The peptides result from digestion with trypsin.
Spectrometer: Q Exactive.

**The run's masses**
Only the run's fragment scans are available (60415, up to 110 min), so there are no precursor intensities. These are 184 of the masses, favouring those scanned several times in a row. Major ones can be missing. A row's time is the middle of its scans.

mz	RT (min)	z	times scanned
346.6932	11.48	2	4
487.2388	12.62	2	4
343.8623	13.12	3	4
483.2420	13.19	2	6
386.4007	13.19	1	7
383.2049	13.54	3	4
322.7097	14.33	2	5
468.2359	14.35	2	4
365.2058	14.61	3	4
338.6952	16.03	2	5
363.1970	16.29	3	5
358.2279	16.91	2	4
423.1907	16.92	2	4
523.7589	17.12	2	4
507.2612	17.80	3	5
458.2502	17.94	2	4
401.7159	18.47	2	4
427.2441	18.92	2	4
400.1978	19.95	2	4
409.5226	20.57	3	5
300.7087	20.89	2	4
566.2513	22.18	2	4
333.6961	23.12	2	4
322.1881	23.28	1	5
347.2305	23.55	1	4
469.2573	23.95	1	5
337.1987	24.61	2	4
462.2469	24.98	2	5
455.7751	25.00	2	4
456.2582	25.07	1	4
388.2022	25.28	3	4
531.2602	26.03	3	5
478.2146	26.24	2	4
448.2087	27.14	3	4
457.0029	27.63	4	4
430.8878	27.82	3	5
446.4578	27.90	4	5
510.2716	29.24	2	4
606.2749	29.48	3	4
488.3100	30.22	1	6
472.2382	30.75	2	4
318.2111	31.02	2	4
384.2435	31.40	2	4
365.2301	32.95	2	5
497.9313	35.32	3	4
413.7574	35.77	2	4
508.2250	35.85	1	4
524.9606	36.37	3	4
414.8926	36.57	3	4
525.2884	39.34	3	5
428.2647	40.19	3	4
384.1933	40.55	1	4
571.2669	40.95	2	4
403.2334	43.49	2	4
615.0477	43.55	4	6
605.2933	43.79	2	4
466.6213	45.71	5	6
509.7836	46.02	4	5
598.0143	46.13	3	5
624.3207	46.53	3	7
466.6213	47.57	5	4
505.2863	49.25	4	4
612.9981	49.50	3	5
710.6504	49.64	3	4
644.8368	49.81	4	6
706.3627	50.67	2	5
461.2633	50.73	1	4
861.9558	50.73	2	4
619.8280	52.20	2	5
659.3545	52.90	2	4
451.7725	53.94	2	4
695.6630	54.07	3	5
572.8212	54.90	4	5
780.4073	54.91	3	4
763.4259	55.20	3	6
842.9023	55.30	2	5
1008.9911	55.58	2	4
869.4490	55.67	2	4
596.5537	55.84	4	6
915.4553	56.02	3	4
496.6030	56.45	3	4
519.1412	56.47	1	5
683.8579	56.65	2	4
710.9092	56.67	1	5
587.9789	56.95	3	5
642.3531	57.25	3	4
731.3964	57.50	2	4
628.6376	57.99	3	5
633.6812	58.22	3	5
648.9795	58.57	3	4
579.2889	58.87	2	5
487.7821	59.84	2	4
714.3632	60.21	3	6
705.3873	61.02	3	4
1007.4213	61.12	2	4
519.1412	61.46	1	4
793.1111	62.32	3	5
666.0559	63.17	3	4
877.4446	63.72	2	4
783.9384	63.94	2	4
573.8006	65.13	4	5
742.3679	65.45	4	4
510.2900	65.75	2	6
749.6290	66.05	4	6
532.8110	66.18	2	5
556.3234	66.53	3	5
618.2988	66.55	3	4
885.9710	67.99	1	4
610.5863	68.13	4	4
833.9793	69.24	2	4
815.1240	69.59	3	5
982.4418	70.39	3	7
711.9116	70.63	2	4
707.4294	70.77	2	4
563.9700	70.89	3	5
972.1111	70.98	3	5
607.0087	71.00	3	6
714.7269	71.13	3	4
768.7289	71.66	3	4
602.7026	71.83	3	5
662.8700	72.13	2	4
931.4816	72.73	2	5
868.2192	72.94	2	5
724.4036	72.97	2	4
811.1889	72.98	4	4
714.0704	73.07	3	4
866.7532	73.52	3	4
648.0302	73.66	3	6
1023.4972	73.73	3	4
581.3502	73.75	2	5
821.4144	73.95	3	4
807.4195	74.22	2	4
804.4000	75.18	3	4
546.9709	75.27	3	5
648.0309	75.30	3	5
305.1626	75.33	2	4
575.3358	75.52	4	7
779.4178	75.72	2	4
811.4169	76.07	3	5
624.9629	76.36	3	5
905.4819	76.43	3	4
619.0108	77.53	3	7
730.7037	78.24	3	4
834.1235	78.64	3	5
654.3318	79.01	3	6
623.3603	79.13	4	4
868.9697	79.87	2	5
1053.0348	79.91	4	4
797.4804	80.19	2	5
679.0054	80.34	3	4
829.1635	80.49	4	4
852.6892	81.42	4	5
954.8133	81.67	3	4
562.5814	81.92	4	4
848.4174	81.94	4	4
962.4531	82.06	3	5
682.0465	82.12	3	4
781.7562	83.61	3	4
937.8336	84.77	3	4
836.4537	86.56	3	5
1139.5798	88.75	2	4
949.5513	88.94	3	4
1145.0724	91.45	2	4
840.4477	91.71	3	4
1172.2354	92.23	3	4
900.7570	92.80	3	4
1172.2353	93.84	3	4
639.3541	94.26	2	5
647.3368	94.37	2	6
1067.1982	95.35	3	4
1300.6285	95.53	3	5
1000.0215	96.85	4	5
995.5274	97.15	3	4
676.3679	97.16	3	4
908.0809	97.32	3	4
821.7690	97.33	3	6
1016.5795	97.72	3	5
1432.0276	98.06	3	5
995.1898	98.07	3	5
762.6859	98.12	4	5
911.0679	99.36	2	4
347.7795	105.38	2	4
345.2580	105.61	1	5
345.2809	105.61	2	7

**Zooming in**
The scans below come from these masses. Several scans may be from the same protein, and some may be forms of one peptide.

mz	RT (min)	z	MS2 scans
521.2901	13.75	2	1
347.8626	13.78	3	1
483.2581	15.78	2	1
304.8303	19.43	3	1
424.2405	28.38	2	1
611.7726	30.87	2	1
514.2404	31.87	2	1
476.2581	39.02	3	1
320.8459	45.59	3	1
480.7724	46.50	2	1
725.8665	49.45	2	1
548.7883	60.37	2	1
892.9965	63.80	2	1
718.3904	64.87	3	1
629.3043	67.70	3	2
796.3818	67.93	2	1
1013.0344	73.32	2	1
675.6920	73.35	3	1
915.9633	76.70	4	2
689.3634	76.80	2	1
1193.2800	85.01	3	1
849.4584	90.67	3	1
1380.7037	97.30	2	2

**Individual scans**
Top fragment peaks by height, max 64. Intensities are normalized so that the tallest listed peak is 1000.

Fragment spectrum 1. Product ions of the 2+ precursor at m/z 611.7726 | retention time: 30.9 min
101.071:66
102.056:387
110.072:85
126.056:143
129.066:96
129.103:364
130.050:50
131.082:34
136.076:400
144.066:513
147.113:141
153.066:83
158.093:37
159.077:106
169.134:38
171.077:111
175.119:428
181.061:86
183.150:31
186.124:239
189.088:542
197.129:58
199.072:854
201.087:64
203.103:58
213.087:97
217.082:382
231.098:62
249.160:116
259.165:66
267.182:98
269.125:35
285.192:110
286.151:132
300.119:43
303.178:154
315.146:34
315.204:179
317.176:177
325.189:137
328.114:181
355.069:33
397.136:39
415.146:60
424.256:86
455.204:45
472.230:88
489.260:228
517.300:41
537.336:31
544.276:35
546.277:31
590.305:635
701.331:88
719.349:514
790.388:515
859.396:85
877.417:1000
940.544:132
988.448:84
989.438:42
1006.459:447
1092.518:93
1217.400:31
Sequence: DTESAETWQR
Certainty: high
Protein: Alanine--tRNA ligase (alaS, A0A0B7GYM9, Treponema phagedenis)
Fragment annotation: Imm-Q (101.071), Imm-E (102.056), SA-CO internal (131.082), y1-NH3 (158.093), SA internal (159.077), y1 (175.119), a2 (189.088), b2-H2O (199.072), AE internal (201.087), TE-CO internal (203.103), TE-H2O internal (213.087), b2 (217.082), TE internal (231.098), y2-NH3 (286.151), y2 (303.178), WQ internal (315.146), b3-H2O (328.114), b4-H2O (415.146), y3-NH3 (472.230), y3 (489.260), y4 (590.305), y5-H2O (701.331), y5 (719.349), y6 (790.388), y7 (877.417), y8-H2O (988.448), y8-NH3 (989.438), y8 (1006.459)

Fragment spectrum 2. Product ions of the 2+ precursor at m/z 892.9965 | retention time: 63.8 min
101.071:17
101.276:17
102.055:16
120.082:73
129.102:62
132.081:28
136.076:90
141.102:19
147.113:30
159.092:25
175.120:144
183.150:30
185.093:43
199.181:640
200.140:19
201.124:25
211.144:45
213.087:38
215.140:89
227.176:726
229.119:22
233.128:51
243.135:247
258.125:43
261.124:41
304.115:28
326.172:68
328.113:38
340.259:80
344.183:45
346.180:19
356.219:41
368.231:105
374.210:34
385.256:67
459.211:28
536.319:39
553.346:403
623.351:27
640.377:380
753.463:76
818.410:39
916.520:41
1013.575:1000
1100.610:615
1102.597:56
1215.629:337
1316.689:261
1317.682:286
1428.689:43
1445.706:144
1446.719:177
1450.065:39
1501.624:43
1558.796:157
Sequence: LLLETDSPYLSPAPLR
Certainty: high
Protein: Hydrolase, TatD family (FUT82_12840, A0A0B7GZX3, Treponema phagedenis)
Fragment annotation: Imm-E (102.055), Imm-Y (136.076), y1 (175.120), PL-CO internal (183.150), SP internal (185.093), a2 (199.181), LS internal (201.124), PL internal (211.144), LE-CO internal (215.140), b2 (227.176), PY-CO internal (233.128), LE internal (243.135), PY internal (261.124), TDS internal (304.115), LET-H2O internal (326.172), b3 (340.259), LET internal (344.183), LLE internal (356.219), y3-NH3 (368.231), PYL internal (374.210), y3 (385.256), LETD internal (459.211), y5-NH3 (536.319), y5 (553.346), y6-NH3 (623.351), y6 (640.377), y7 (753.463), y8 (916.520), y9 (1013.575), y10 (1100.610), y11 (1215.629), y12 (1316.689), y12 isotope (1317.682), y13-NH3 (1428.689), y13 (1445.706), y13 isotope (1446.719), y14 (1558.796)

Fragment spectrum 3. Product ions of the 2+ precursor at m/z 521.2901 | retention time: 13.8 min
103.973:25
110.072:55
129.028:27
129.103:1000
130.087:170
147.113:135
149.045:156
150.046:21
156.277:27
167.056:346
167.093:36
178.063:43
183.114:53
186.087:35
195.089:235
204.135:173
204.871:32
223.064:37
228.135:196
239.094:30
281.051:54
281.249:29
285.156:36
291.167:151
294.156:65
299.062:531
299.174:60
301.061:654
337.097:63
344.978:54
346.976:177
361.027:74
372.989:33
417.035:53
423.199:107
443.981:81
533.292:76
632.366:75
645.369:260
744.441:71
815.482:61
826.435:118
Sequence: SKGHVEISGK
Certainty: high
Protein: Alanine--tRNA ligase (alaS, A0A0B7GYM9, Treponema phagedenis)
Fragment annotation: Imm-H (110.072), y1-H2O (129.103), y1-NH3 (130.087), y1 (147.113), y2 (204.135), y3 (291.167), y5 (533.292), y6 (632.366), y8 (826.435)

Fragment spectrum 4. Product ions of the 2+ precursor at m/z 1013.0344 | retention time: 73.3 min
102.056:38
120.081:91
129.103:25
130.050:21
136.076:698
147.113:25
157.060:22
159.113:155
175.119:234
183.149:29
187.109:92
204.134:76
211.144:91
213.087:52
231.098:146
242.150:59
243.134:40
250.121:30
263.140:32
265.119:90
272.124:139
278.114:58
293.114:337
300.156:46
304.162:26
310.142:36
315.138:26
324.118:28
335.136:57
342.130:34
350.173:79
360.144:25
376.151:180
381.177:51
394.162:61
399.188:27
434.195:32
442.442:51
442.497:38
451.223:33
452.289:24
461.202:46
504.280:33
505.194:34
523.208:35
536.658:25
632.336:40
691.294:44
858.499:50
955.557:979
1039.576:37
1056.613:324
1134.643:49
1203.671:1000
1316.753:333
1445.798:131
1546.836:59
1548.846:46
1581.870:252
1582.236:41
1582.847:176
Sequence: SVYETEIFTPLIQTVER
Certainty: high
Protein: Alanine--tRNA ligase (alaS, A0A0B7GYM9, Treponema phagedenis)
Fragment annotation: Imm-E (102.056), Imm-F (120.081), Imm-Y (136.076), a2 (159.113), y1 (175.119), PL-CO internal (183.149), b2 (187.109), PL internal (211.144), ET-H2O internal (213.087), ET internal (231.098), IQ internal (242.150), EI internal (243.134), VY internal (263.140), YE-CO internal (265.119), YE internal (293.114), y2 (304.162), b3 (350.173), YET-H2O internal (376.151), YET internal (394.162), PLIQ internal (452.289), b4-H2O (461.202), y4 (504.280), y5 (632.336), b6-H2O (691.294), y7 (858.499), y8 (955.557), y9-NH3 (1039.576), y9 (1056.613), y10 (1203.671), y11 (1316.753), y12 (1445.798), y13 (1546.836)

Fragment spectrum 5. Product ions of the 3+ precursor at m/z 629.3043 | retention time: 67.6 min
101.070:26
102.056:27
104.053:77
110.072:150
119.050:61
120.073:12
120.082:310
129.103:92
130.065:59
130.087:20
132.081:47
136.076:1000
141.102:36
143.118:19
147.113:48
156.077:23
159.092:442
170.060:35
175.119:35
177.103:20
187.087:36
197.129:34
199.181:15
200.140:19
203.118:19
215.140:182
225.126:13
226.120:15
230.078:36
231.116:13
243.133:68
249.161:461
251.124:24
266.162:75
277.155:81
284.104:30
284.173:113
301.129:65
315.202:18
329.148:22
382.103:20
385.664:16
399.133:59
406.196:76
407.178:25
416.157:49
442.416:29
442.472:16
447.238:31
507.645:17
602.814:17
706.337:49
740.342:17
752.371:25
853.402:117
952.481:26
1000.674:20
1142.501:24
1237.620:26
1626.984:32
Sequence: YIEIWNDVFMQYHK
Certainty: high
Protein: Alanine--tRNA ligase (alaS, A0A0B7GYM9, Treponema phagedenis)
Fragment annotation: Imm-Q (101.070), Imm-E (102.056), Imm-M (104.053), Imm-H (110.072), Imm-F (120.082), y1-H2O (129.103), y1-NH3 (130.087), Imm-Y (136.076), y1 (147.113), Imm-W (159.092), IE-CO internal (215.140), IE-H2O internal (225.126), ND internal (230.078), IE internal (243.133), a2 (249.161), y2-H2O (266.162), b2 (277.155), y2 (284.173), WN internal (301.129), NDV internal (329.148), b3 (406.196), FMQ internal (407.178), WND internal (416.157), y3 (447.238), y5 (706.337), y6 (853.402), y7 (952.481)

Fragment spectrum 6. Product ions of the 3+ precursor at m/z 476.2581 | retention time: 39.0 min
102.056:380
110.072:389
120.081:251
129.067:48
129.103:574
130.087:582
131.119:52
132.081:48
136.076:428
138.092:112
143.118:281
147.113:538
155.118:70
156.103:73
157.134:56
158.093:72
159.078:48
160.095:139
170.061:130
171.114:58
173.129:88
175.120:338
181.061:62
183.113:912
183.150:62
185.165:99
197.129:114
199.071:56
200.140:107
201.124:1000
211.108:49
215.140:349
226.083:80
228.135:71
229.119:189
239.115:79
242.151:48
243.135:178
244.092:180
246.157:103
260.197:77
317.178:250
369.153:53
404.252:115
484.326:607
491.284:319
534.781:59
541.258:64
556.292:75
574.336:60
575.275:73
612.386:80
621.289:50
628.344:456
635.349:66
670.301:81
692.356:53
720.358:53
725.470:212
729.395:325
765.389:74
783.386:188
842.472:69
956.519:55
Sequence: EVLENLTHSSGIK
Certainty: high
Protein: Formate/nitrite transporter family protein (FUT82_01130, A0AAE6IRE7, Treponema phagedenis)
Fragment annotation: a1 (102.056), Imm-H (110.072), y1-H2O (129.103), y1-NH3 (130.087), y1 (147.113), a2 (201.124), b2-H2O (211.108), b2 (229.119), y2 (260.197), HSSG internal (369.153), y4 (404.252), y5 (491.284), y6 (628.344), y7 (729.395), y8 (842.472), y9 (956.519)

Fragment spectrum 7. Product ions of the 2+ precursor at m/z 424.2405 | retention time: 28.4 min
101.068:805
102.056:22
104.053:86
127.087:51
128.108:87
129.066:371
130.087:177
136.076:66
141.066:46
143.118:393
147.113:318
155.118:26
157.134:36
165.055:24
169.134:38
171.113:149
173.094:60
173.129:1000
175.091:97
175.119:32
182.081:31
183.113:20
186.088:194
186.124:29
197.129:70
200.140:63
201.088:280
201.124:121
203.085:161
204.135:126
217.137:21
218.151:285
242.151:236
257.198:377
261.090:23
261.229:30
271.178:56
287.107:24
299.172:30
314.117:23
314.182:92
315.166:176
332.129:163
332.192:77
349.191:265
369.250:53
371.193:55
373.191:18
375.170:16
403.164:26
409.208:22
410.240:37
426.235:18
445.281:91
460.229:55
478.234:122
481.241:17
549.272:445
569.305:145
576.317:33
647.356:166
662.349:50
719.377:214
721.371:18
Sequence: TVAMLQGK
Certainty: high
Protein: Alanine--tRNA ligase (alaS, A0A0B7GYM9, Treponema phagedenis)
Fragment annotation: Imm-M (104.053), y1-NH3 (130.087), y1 (147.113), a2 (173.129), b2-H2O (183.113), y2-H2O (186.124), b2 (201.124), y2 (204.135), y3-H2O (314.182), y3-NH3 (315.166), y3 (332.192), MLQ internal (373.191), y4 (445.281), y5 (576.317), y6 (647.356)
Another precursor seems to contribute: GAGLAEMAK, charge 2, m/z 424.22; its peaks: b2 (129.066), b3 (186.088), y2 (218.151), b4 (299.172), y3 (349.191), y4 (478.234), y5 (549.272), y7 (719.377)

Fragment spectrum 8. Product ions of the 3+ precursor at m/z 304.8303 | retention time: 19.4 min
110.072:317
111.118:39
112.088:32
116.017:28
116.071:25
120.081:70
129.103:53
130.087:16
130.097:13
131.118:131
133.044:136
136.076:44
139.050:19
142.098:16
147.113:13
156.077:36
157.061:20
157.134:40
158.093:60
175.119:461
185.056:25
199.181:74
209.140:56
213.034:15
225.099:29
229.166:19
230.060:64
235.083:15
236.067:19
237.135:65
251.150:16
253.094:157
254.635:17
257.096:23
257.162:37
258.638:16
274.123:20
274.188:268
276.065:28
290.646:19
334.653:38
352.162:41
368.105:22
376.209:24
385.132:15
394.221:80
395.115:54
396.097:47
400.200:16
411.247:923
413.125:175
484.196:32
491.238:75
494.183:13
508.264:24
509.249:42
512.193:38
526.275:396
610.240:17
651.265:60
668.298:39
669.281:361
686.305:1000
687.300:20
Sequence: IIC(+57.02)DHVR
Certainty: high
Protein: Alanine--tRNA ligase (alaS, A0A0B7GYM9, Treponema phagedenis)
Fragment annotation: Imm-H (110.072), Imm-R-NH3 (112.088), Imm-C(cam) (133.044), y1-NH3 (158.093), y1 (175.119), a2 (199.181), HV-CO internal (209.140), DH-CO internal (225.099), HV internal (237.135), DH internal (253.094), y4-H2O(2+) (254.635), y2-NH3 (257.162), IC(+57.02) internal (274.123), y2 (274.188), C(+57.02)D internal (276.065), y5-H2O(2+) (334.653), DHV internal (352.162), y3-NH3 (394.221), y6(2+) (400.200), y3 (411.247), C(+57.02)DH internal (413.125), y4-H2O (508.264), y4-NH3 (509.249), C(+57.02)DHV internal (512.193), y4 (526.275), y5-H2O (668.298), y5-NH3 (669.281), y5 (686.305)

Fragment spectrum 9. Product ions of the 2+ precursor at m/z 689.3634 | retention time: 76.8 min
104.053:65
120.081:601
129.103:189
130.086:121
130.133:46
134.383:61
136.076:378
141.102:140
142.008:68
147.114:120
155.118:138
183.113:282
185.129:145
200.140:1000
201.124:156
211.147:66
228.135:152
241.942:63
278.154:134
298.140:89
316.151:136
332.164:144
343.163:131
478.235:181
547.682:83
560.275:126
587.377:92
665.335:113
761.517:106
Sequence: NIDLSMLIAEMK
Certainty: fairly high
Protein: Hydrolase, TatD family (FUT82_12840, A0A0B7GZX3, Treponema phagedenis)
Fragment annotation: Imm-M (104.053), y1-H2O (129.103), y1-NH3 (130.086), y1 (147.114), a2 (200.140), b2 (228.135), y2 (278.154), DLS-H2O internal (298.140), DLS internal (316.151), LSM internal (332.164), b3 (343.163), y4 (478.235)

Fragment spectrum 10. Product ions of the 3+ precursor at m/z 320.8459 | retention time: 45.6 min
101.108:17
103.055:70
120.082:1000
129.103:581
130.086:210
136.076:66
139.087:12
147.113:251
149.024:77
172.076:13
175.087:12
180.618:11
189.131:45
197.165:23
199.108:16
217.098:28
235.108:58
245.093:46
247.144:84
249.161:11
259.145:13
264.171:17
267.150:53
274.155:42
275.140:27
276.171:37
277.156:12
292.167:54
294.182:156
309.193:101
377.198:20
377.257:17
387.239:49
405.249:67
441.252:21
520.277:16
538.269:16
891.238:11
Sequence: KYIDFFK
Certainty: high
Protein: Alanine--tRNA ligase (alaS, A0A0B7GYM9, Treponema phagedenis)
Fragment annotation: a1 (101.108), Imm-F (120.082), y1-H2O (129.103), y1-NH3 (130.086), Imm-Y (136.076), y1 (147.113), a2 (264.171), b2-H2O (274.155), b2-NH3 (275.140), y2-H2O (276.171), y2-NH3 (277.156), b2 (292.167), y2 (294.182), a3 (377.257), b3-H2O (387.239), b3 (405.249), y3 (441.252), b4 (520.277), y4-H2O (538.269)

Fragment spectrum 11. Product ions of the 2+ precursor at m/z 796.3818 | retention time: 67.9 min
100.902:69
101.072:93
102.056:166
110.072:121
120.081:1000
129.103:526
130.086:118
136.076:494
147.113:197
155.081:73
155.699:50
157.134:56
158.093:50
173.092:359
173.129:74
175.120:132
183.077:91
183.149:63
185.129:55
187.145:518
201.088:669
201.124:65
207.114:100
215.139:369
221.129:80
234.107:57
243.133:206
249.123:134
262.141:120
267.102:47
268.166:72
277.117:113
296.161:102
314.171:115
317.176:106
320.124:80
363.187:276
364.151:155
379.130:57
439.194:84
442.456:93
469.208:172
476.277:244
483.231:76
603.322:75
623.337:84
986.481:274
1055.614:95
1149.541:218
Sequence: EAIEYSFEFLTDK
Certainty: high
Protein: Alanine--tRNA ligase (alaS, A0A0B7GYM9, Treponema phagedenis)
Fragment annotation: a1 (102.056), Imm-F (120.081), y1-H2O (129.103), y1-NH3 (130.086), Imm-Y (136.076), y1 (147.113), AI-CO internal (157.134), a2 (173.092), b2-H2O (183.077), AI internal (185.129), LT-CO internal (187.145), b2 (201.088), LT internal (215.139), IE internal (243.133), FE-CO internal (249.123), y2 (262.141), FE internal (277.117), b3-H2O (296.161), b3 (314.171), y3 (363.187), SFE internal (364.151), y4 (476.277), y5 (623.337), y8 (986.481), y9 (1149.541)

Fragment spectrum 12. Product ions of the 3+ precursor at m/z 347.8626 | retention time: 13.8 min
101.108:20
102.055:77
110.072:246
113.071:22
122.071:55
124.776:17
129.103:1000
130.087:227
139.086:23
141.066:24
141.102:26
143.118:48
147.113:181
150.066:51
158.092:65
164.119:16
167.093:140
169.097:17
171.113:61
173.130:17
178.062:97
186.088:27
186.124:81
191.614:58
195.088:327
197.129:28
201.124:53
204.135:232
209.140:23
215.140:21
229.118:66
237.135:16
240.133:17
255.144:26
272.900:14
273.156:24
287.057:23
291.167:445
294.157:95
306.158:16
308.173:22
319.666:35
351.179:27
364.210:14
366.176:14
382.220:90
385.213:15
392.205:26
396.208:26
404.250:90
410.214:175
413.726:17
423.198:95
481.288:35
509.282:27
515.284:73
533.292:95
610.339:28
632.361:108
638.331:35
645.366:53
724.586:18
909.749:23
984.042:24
Same neutral mass as scan 3, in a different charge state and at about the same time. Shared peaks include that scan's y1, y2, y3, y5 and y6.
Sequence: SKGHVEISGK
Certainty: high
Protein: Alanine--tRNA ligase (alaS, A0A0B7GYM9, Treponema phagedenis)
Fragment annotation: Imm-K (101.108), Imm-E (102.055), Imm-H (110.072), y1-H2O (129.103), y1-NH3 (130.087), y1 (147.113), GH-CO internal (167.093), IS-CO internal (173.130), y2-H2O (186.124), GH internal (195.088), IS internal (201.124), y2 (204.135), HV-CO internal (209.140), VE internal (229.118), HV internal (237.135), b5(2+) (255.144), b3 (273.156), y3 (291.167), GHV internal (294.157), y6-NH3(2+) (308.173), b6(2+) (319.666), HVE internal (366.176), a4 (382.220), y7(2+) (385.213), b4-H2O (392.205), y4 (404.250), b4 (410.214), y8(2+) (413.726), GHVE internal (423.198), a5 (481.288), b5 (509.282), y5-H2O (515.284), y5 (533.292), y6 (632.361), b6 (638.331)

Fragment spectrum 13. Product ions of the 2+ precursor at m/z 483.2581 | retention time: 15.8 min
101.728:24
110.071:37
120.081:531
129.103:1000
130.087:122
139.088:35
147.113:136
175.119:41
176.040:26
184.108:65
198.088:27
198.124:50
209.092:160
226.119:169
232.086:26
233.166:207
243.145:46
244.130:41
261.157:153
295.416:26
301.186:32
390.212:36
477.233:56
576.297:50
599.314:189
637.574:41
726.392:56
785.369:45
Sequence: NKFVSENK
Certainty: fairly high
Protein: D-stereospecific phenylhydantoinase (hyuA, A0A0B7GRA5, Treponema phagedenis)
Fragment annotation: Imm-F (120.081), y1-H2O (129.103), y1-NH3 (130.087), y1 (147.113), b2-NH3 (226.119), b2 (243.145), y2-NH3 (244.130), y2 (261.157), b3 (390.212), y4 (477.233), y5 (576.297)

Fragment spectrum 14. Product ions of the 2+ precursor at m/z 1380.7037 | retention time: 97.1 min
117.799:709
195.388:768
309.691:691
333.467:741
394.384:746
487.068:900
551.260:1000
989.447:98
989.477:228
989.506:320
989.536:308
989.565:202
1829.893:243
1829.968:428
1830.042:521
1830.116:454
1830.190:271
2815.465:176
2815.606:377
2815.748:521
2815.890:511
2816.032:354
Sequence: unassigned

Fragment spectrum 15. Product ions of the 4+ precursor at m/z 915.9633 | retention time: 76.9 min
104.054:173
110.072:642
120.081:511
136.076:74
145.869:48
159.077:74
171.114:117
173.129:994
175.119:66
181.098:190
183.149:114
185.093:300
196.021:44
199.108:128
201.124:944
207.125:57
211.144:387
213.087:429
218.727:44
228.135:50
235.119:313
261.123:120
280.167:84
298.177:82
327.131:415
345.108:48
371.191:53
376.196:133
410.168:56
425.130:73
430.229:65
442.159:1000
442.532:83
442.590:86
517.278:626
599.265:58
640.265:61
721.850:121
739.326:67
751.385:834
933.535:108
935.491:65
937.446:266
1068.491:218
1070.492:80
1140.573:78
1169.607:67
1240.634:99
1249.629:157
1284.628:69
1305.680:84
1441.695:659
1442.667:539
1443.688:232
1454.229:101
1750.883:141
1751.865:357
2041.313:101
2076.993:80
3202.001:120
Sequence: SLIPDNDPTVLFTTAGMHPLVPYLMGEPHPSGTR
Certainty: fairly high
Protein: Alanine--tRNA ligase (alaS, A0A0B7GYM9, Treponema phagedenis)
Fragment annotation: Imm-M (104.054), Imm-H (110.072), Imm-F (120.081), Imm-Y (136.076), GT internal (159.077), PT-CO internal (171.114), a2 (173.129), y1 (175.119), PT-H2O internal (181.098), IP-CO internal (183.149), PS internal (185.093), PT internal (199.108), b2 (201.124), HP-CO internal (207.125), IP internal (211.144), PD internal (213.087), HP internal (235.119), PY internal (261.123), PTV-H2O internal (280.167), PTV internal (298.177), PDN internal (327.131), DND internal (345.108), y7(2+) (376.196), PDND internal (442.159), y5 (517.278), y7 (751.385), y9 (937.446), y10 (1068.491), b23(2+) (1240.634), y13 (1441.695), y16 (1750.883)

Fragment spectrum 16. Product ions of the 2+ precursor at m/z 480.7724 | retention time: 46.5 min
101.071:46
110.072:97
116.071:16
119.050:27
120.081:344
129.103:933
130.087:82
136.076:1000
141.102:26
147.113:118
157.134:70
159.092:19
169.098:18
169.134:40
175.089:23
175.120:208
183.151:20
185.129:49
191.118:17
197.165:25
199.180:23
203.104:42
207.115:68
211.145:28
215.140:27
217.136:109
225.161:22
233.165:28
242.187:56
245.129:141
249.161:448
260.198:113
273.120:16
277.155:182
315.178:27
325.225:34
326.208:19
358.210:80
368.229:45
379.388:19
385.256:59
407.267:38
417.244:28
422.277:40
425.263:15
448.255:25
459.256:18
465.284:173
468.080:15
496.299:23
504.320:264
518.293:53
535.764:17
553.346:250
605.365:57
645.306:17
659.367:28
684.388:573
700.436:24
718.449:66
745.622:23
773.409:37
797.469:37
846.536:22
Sequence: YLMAPPLR
Certainty: fairly high
Protein: D-stereospecific phenylhydantoinase (hyuA, A0A0B7GRA5, Treponema phagedenis)
Fragment annotation: Imm-Y (136.076), AP-CO internal (141.102), AP internal (169.098), y1 (175.120), PL-CO internal (183.151), PL internal (211.145), a2 (249.161), b2 (277.155), y3-NH3 (368.229), y3 (385.256), y4-NH3 (465.284), y5 (553.346), y6 (684.388), y7 (797.469)
Another precursor seems to contribute: LKLTPFLK, charge 2, m/z 480.32; its peaks: y1 (147.113), b2 (242.187), y2 (260.198), y3 (407.267), y4 (504.320), y5 (605.365), b6 (700.436), y6 (718.449)

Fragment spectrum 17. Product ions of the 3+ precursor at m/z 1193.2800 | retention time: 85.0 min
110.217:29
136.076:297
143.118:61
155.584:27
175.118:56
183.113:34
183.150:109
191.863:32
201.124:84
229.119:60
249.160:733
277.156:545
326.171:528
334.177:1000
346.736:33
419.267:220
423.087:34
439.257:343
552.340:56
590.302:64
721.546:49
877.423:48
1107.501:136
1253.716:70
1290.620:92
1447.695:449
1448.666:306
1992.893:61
Relative to scan 1, the neutral mass is about 2355.29 Da heavier. The peaks in common include that scan's y1, y4 and y7.
Sequence: YLGIPIDLLSVTVFAGDEQVPKDTESAETWQR
Certainty: fairly high
Protein: Alanine--tRNA ligase (alaS, A0A0B7GYM9, Treponema phagedenis)
Fragment annotation: Imm-Y (136.076), y1 (175.118), LS-H2O internal (183.113), LS internal (201.124), ID internal (229.119), a2 (249.160), b2 (277.156), PID internal (326.171), b3 (334.177), IPID internal (439.257), PIDLL internal (552.340), y4 (590.302), y7 (877.423), y9 (1107.501), y23(2+) (1290.620), y12 (1447.695)

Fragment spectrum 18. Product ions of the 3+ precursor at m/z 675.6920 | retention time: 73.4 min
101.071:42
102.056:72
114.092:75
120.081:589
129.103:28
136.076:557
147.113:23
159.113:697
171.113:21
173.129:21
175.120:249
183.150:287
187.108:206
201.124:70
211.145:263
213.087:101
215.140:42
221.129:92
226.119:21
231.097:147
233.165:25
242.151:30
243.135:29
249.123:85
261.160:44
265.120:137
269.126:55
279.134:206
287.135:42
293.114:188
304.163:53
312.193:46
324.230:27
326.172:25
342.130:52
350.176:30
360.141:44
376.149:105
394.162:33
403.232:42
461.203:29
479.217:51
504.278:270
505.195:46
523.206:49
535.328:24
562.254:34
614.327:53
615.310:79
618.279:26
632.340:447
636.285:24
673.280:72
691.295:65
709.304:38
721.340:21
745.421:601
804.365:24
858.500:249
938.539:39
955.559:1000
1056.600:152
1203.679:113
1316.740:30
Same neutral mass as scan 4, in a different charge state and at about the same time. The peaks in common include scan 4's y1, y2, y4, y5, y7, y8, y9 and y10.
Sequence: SVYETEIFTPLIQTVER
Certainty: high
Protein: Alanine--tRNA ligase (alaS, A0A0B7GYM9, Treponema phagedenis)
Fragment annotation: Imm-Q (101.071), Imm-E (102.056), Imm-F (120.081), Imm-Y (136.076), a2 (159.113), TV-CO internal (173.129), y1 (175.120), PL-CO internal (183.150), b2 (187.108), TV internal (201.124), PL internal (211.145), ET-H2O internal (213.087), EI-CO internal (215.140), FT-CO internal (221.129), ET internal (231.097), IF-CO internal (233.165), IQ internal (242.151), EI internal (243.135), FT internal (249.123), IF internal (261.160), YE-CO internal (265.120), y2-NH3 (287.135), YE internal (293.114), y2 (304.163), TPL internal (312.193), PLI internal (324.230), ETE-H2O internal (342.130), b3 (350.176), ETE internal (360.141), YET-H2O internal (376.149), YET internal (394.162), y3 (403.232), b4-H2O (461.203), b4 (479.217), y4 (504.278), YETE internal (523.206), b5-H2O (562.254), y5-H2O (614.327), y5-NH3 (615.310), y5 (632.340), b6-H2O (691.295), b6 (709.304), y6 (745.421), y7 (858.500), y8-NH3 (938.539), y8 (955.559), y9 (1056.600), y10 (1203.679)

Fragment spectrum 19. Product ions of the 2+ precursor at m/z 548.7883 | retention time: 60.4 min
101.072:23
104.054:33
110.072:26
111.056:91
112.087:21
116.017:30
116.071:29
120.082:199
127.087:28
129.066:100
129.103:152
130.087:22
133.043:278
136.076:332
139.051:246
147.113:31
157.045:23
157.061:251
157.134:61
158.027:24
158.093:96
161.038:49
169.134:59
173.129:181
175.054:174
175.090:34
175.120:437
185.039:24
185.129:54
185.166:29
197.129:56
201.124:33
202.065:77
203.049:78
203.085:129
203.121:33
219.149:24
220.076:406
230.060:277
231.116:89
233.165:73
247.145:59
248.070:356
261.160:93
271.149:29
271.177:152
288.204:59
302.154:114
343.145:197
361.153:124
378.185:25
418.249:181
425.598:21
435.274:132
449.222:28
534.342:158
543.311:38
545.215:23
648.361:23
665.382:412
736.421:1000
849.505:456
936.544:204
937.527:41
Sequence: C(+57.02)SIAMVFLR
Certainty: high
Protein: D-stereospecific phenylhydantoinase (hyuA, A0A0B7GRA5, Treponema phagedenis)
Fragment annotation: Imm-M (104.054), Imm-R-NH3 (112.087), Imm-F (120.082), a1 (133.043), IA-CO internal (157.134), y1-NH3 (158.093), SI-CO internal (173.129), AM-CO internal (175.090), y1 (175.120), IA internal (185.129), SI internal (201.124), AM internal (203.085), MV-CO internal (203.121), VF-CO internal (219.149), a2 (220.076), b2-H2O (230.060), MV internal (231.116), FL-CO internal (233.165), VF internal (247.145), b2 (248.070), FL internal (261.160), y2-NH3 (271.177), y2 (288.204), AMV internal (302.154), b3-H2O (343.145), b3 (361.153), MVF internal (378.185), y3-NH3 (418.249), y3 (435.274), AMVF internal (449.222), y4 (534.342), y5-NH3 (648.361), y5 (665.382), y6 (736.421), y7 (849.505), y8 (936.544)

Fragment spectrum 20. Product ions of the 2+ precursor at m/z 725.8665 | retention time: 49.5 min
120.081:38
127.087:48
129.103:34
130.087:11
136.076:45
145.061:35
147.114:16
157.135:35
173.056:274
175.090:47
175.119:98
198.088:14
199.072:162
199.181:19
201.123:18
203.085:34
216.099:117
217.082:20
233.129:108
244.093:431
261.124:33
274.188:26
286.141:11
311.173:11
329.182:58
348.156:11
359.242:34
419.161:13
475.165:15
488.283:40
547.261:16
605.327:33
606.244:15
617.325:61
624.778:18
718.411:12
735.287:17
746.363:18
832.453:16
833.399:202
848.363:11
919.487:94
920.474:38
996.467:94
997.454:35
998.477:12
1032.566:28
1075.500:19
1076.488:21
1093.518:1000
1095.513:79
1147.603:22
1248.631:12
Sequence: AMTDISNITTEVR
Certainty: fairly high
Protein: HAMP domain protein (FUT82_14130, A0A0B7GU61, Treponema phagedenis)
Fragment annotation: a2 (175.090), y1 (175.119), b2 (203.085), y2 (274.188), b4 (419.161), y5 (605.327), y6 (718.411), y7 (832.453), y8 (919.487), y9 (1032.566), y10 (1147.603)

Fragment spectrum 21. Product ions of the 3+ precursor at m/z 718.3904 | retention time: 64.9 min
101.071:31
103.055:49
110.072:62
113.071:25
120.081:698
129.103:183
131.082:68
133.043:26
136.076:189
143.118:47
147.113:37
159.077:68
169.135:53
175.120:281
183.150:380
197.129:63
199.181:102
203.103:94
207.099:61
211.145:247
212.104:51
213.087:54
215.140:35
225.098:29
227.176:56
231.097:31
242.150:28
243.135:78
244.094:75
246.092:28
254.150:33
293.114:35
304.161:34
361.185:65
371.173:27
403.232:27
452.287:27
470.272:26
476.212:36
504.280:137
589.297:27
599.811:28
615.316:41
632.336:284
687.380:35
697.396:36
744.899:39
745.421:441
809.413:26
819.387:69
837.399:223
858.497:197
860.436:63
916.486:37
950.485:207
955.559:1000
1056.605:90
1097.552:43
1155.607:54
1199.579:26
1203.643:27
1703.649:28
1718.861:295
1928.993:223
Relative to scan 4, this peptide measures about 128.10 Da heavier. Shared peaks include that scan's y1, y2, y4, y5, y7, y8 and y9.
Sequence: KSVYETEIFTPLIQTVER
Certainty: high
Protein: Alanine--tRNA ligase (alaS, A0A0B7GYM9, Treponema phagedenis)
Fragment annotation: Imm-Q (101.071), Imm-F (120.081), Imm-Y (136.076), y1 (175.120), PL-CO internal (183.150), LI-CO internal (199.181), ET-CO internal (203.103), PL internal (211.145), ET-H2O internal (213.087), EI-CO internal (215.140), LI internal (227.176), ET internal (231.097), IQ internal (242.150), EI internal (243.135), YE internal (293.114), y2 (304.161), y3 (403.232), PLIQ internal (452.287), y4 (504.280), b5-H2O (589.297), b10(2+) (599.811), y5-NH3 (615.316), y5 (632.336), y6 (745.421), b7-H2O (819.387), b7 (837.399), y7 (858.497), b16-H2O(2+) (916.486), b8 (950.485), y8 (955.559), y9 (1056.605), b9 (1097.552)

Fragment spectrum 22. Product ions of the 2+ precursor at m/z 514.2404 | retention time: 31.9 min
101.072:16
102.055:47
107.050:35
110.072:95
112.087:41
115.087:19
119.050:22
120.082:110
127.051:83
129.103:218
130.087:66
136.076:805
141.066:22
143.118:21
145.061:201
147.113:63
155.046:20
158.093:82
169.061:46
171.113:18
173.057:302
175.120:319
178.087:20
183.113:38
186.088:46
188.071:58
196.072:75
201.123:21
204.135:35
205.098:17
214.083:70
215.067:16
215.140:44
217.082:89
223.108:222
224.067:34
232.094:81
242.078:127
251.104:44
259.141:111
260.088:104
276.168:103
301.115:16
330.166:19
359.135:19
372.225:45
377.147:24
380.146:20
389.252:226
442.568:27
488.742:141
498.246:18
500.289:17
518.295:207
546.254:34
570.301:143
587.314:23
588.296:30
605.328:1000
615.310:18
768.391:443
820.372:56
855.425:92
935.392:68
Sequence: DGSYSELTR
Certainty: high
Protein: Alanine--tRNA ligase (alaS, A0A0B7GYM9, Treponema phagedenis)
Fragment annotation: Imm-E (102.055), Imm-R-NH3 (112.087), Imm-Y (136.076), a2 (145.061), b2-H2O (155.046), y1-NH3 (158.093), b2 (173.057), y1 (175.120), LT internal (215.140), SE internal (217.082), SY-CO internal (223.108), a3 (232.094), b3-H2O (242.078), SY internal (251.104), y2-NH3 (259.141), b3 (260.088), y2 (276.168), SEL internal (330.166), y3-NH3 (372.225), YSE internal (380.146), y3 (389.252), y4-H2O (500.289), y4 (518.295), y5-H2O (587.314), y5-NH3 (588.296), y5 (605.328), y6 (768.391), y7 (855.425)

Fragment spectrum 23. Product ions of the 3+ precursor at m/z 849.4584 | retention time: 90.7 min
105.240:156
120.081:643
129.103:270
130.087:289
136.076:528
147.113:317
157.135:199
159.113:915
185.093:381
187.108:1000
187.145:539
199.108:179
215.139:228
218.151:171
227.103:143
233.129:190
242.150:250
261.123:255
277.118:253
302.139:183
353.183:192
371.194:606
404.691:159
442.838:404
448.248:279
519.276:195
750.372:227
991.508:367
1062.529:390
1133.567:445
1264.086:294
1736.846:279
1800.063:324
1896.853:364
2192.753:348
Sequence: SVTTILEENLVTIAALETEAETAK
Certainty: fairly high
Protein: HAMP domain protein (FUT82_14130, A0A0B7GU61, Treponema phagedenis)
Fragment annotation: y1-H2O (129.103), y1-NH3 (130.087), y1 (147.113), a2 (159.113), b2 (187.108), TI-CO internal (187.145), TI internal (215.139), y2 (218.151), b4-H2O (371.194), y4 (448.248), y5 (519.276), y9 (991.508), y10 (1062.529), y11 (1133.567)

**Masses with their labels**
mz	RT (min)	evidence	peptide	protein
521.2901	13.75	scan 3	SKGHVEISGK	alaS
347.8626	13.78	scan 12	SKGHVEISGK	alaS
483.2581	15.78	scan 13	NKFVSENK	hyuA
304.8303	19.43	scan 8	IIC(+57.02)DHVR	alaS
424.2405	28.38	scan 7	TVAMLQGK	alaS
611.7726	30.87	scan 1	DTESAETWQR	alaS
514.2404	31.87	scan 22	DGSYSELTR	alaS
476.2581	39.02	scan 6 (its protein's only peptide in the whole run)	EVLENLTHSSGIK	Formate/nitrite transporter family protein (A0AAE6IRE7) (rests on one peptide)
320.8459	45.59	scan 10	KYIDFFK	alaS
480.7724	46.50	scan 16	YLMAPPLR	hyuA
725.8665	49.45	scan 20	AMTDISNITTEVR	HAMP domain protein (A0A0B7GU61)
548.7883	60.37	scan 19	C(+57.02)SIAMVFLR	hyuA
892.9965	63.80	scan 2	LLLETDSPYLSPAPLR	Hydrolase, TatD family (A0A0B7GZX3)
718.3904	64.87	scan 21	KSVYETEIFTPLIQTVER	alaS
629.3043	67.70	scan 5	YIEIWNDVFMQYHK	alaS
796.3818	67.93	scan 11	EAIEYSFEFLTDK	alaS
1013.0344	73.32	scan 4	SVYETEIFTPLIQTVER	alaS
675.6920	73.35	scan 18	SVYETEIFTPLIQTVER	alaS
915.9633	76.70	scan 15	SLIPDNDPTVLFTTAGMHPLVPYLMGEPHPSGTR	alaS
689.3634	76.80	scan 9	NIDLSMLIAEMK	Hydrolase, TatD family (A0A0B7GZX3)
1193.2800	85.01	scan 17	YLGIPIDLLSVTVFAGDEQVPKDTESAETWQR	alaS
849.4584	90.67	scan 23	SVTTILEENLVTIAALETEAETAK	HAMP domain protein (A0A0B7GU61)
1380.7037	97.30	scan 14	unassigned	-

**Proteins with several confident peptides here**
- Scans 1, 3, 4, 5, 7, 8, 10, 11, 12, 15, 17, 18, 21 and 22: 12 peptides of Alanine--tRNA ligase (alaS, A0A0B7GYM9, Treponema phagedenis). These scans cover residues 13-63, 103-115, 117-148, 203-216, 219-227, 239-264 and 282-288 of its 600 residues.
- Scans 2 and 9: 2 peptides of Hydrolase, TatD family (FUT82_12840, A0A0B7GZX3, Treponema phagedenis). These scans cover residues 16-27 and 226-241 of its 283 residues.
- Scans 13, 16 and 19: 3 peptides of D-stereospecific phenylhydantoinase (hyuA, A0A0B7GRA5, Treponema phagedenis). These scans cover residues 196-203, 289-296 and 429-437 of its 469 residues.
- Scans 20 and 23: 2 peptides of HAMP domain protein (FUT82_14130, A0A0B7GU61, Treponema phagedenis). These scans cover residues 442-465 and 600-612 of its 683 residues.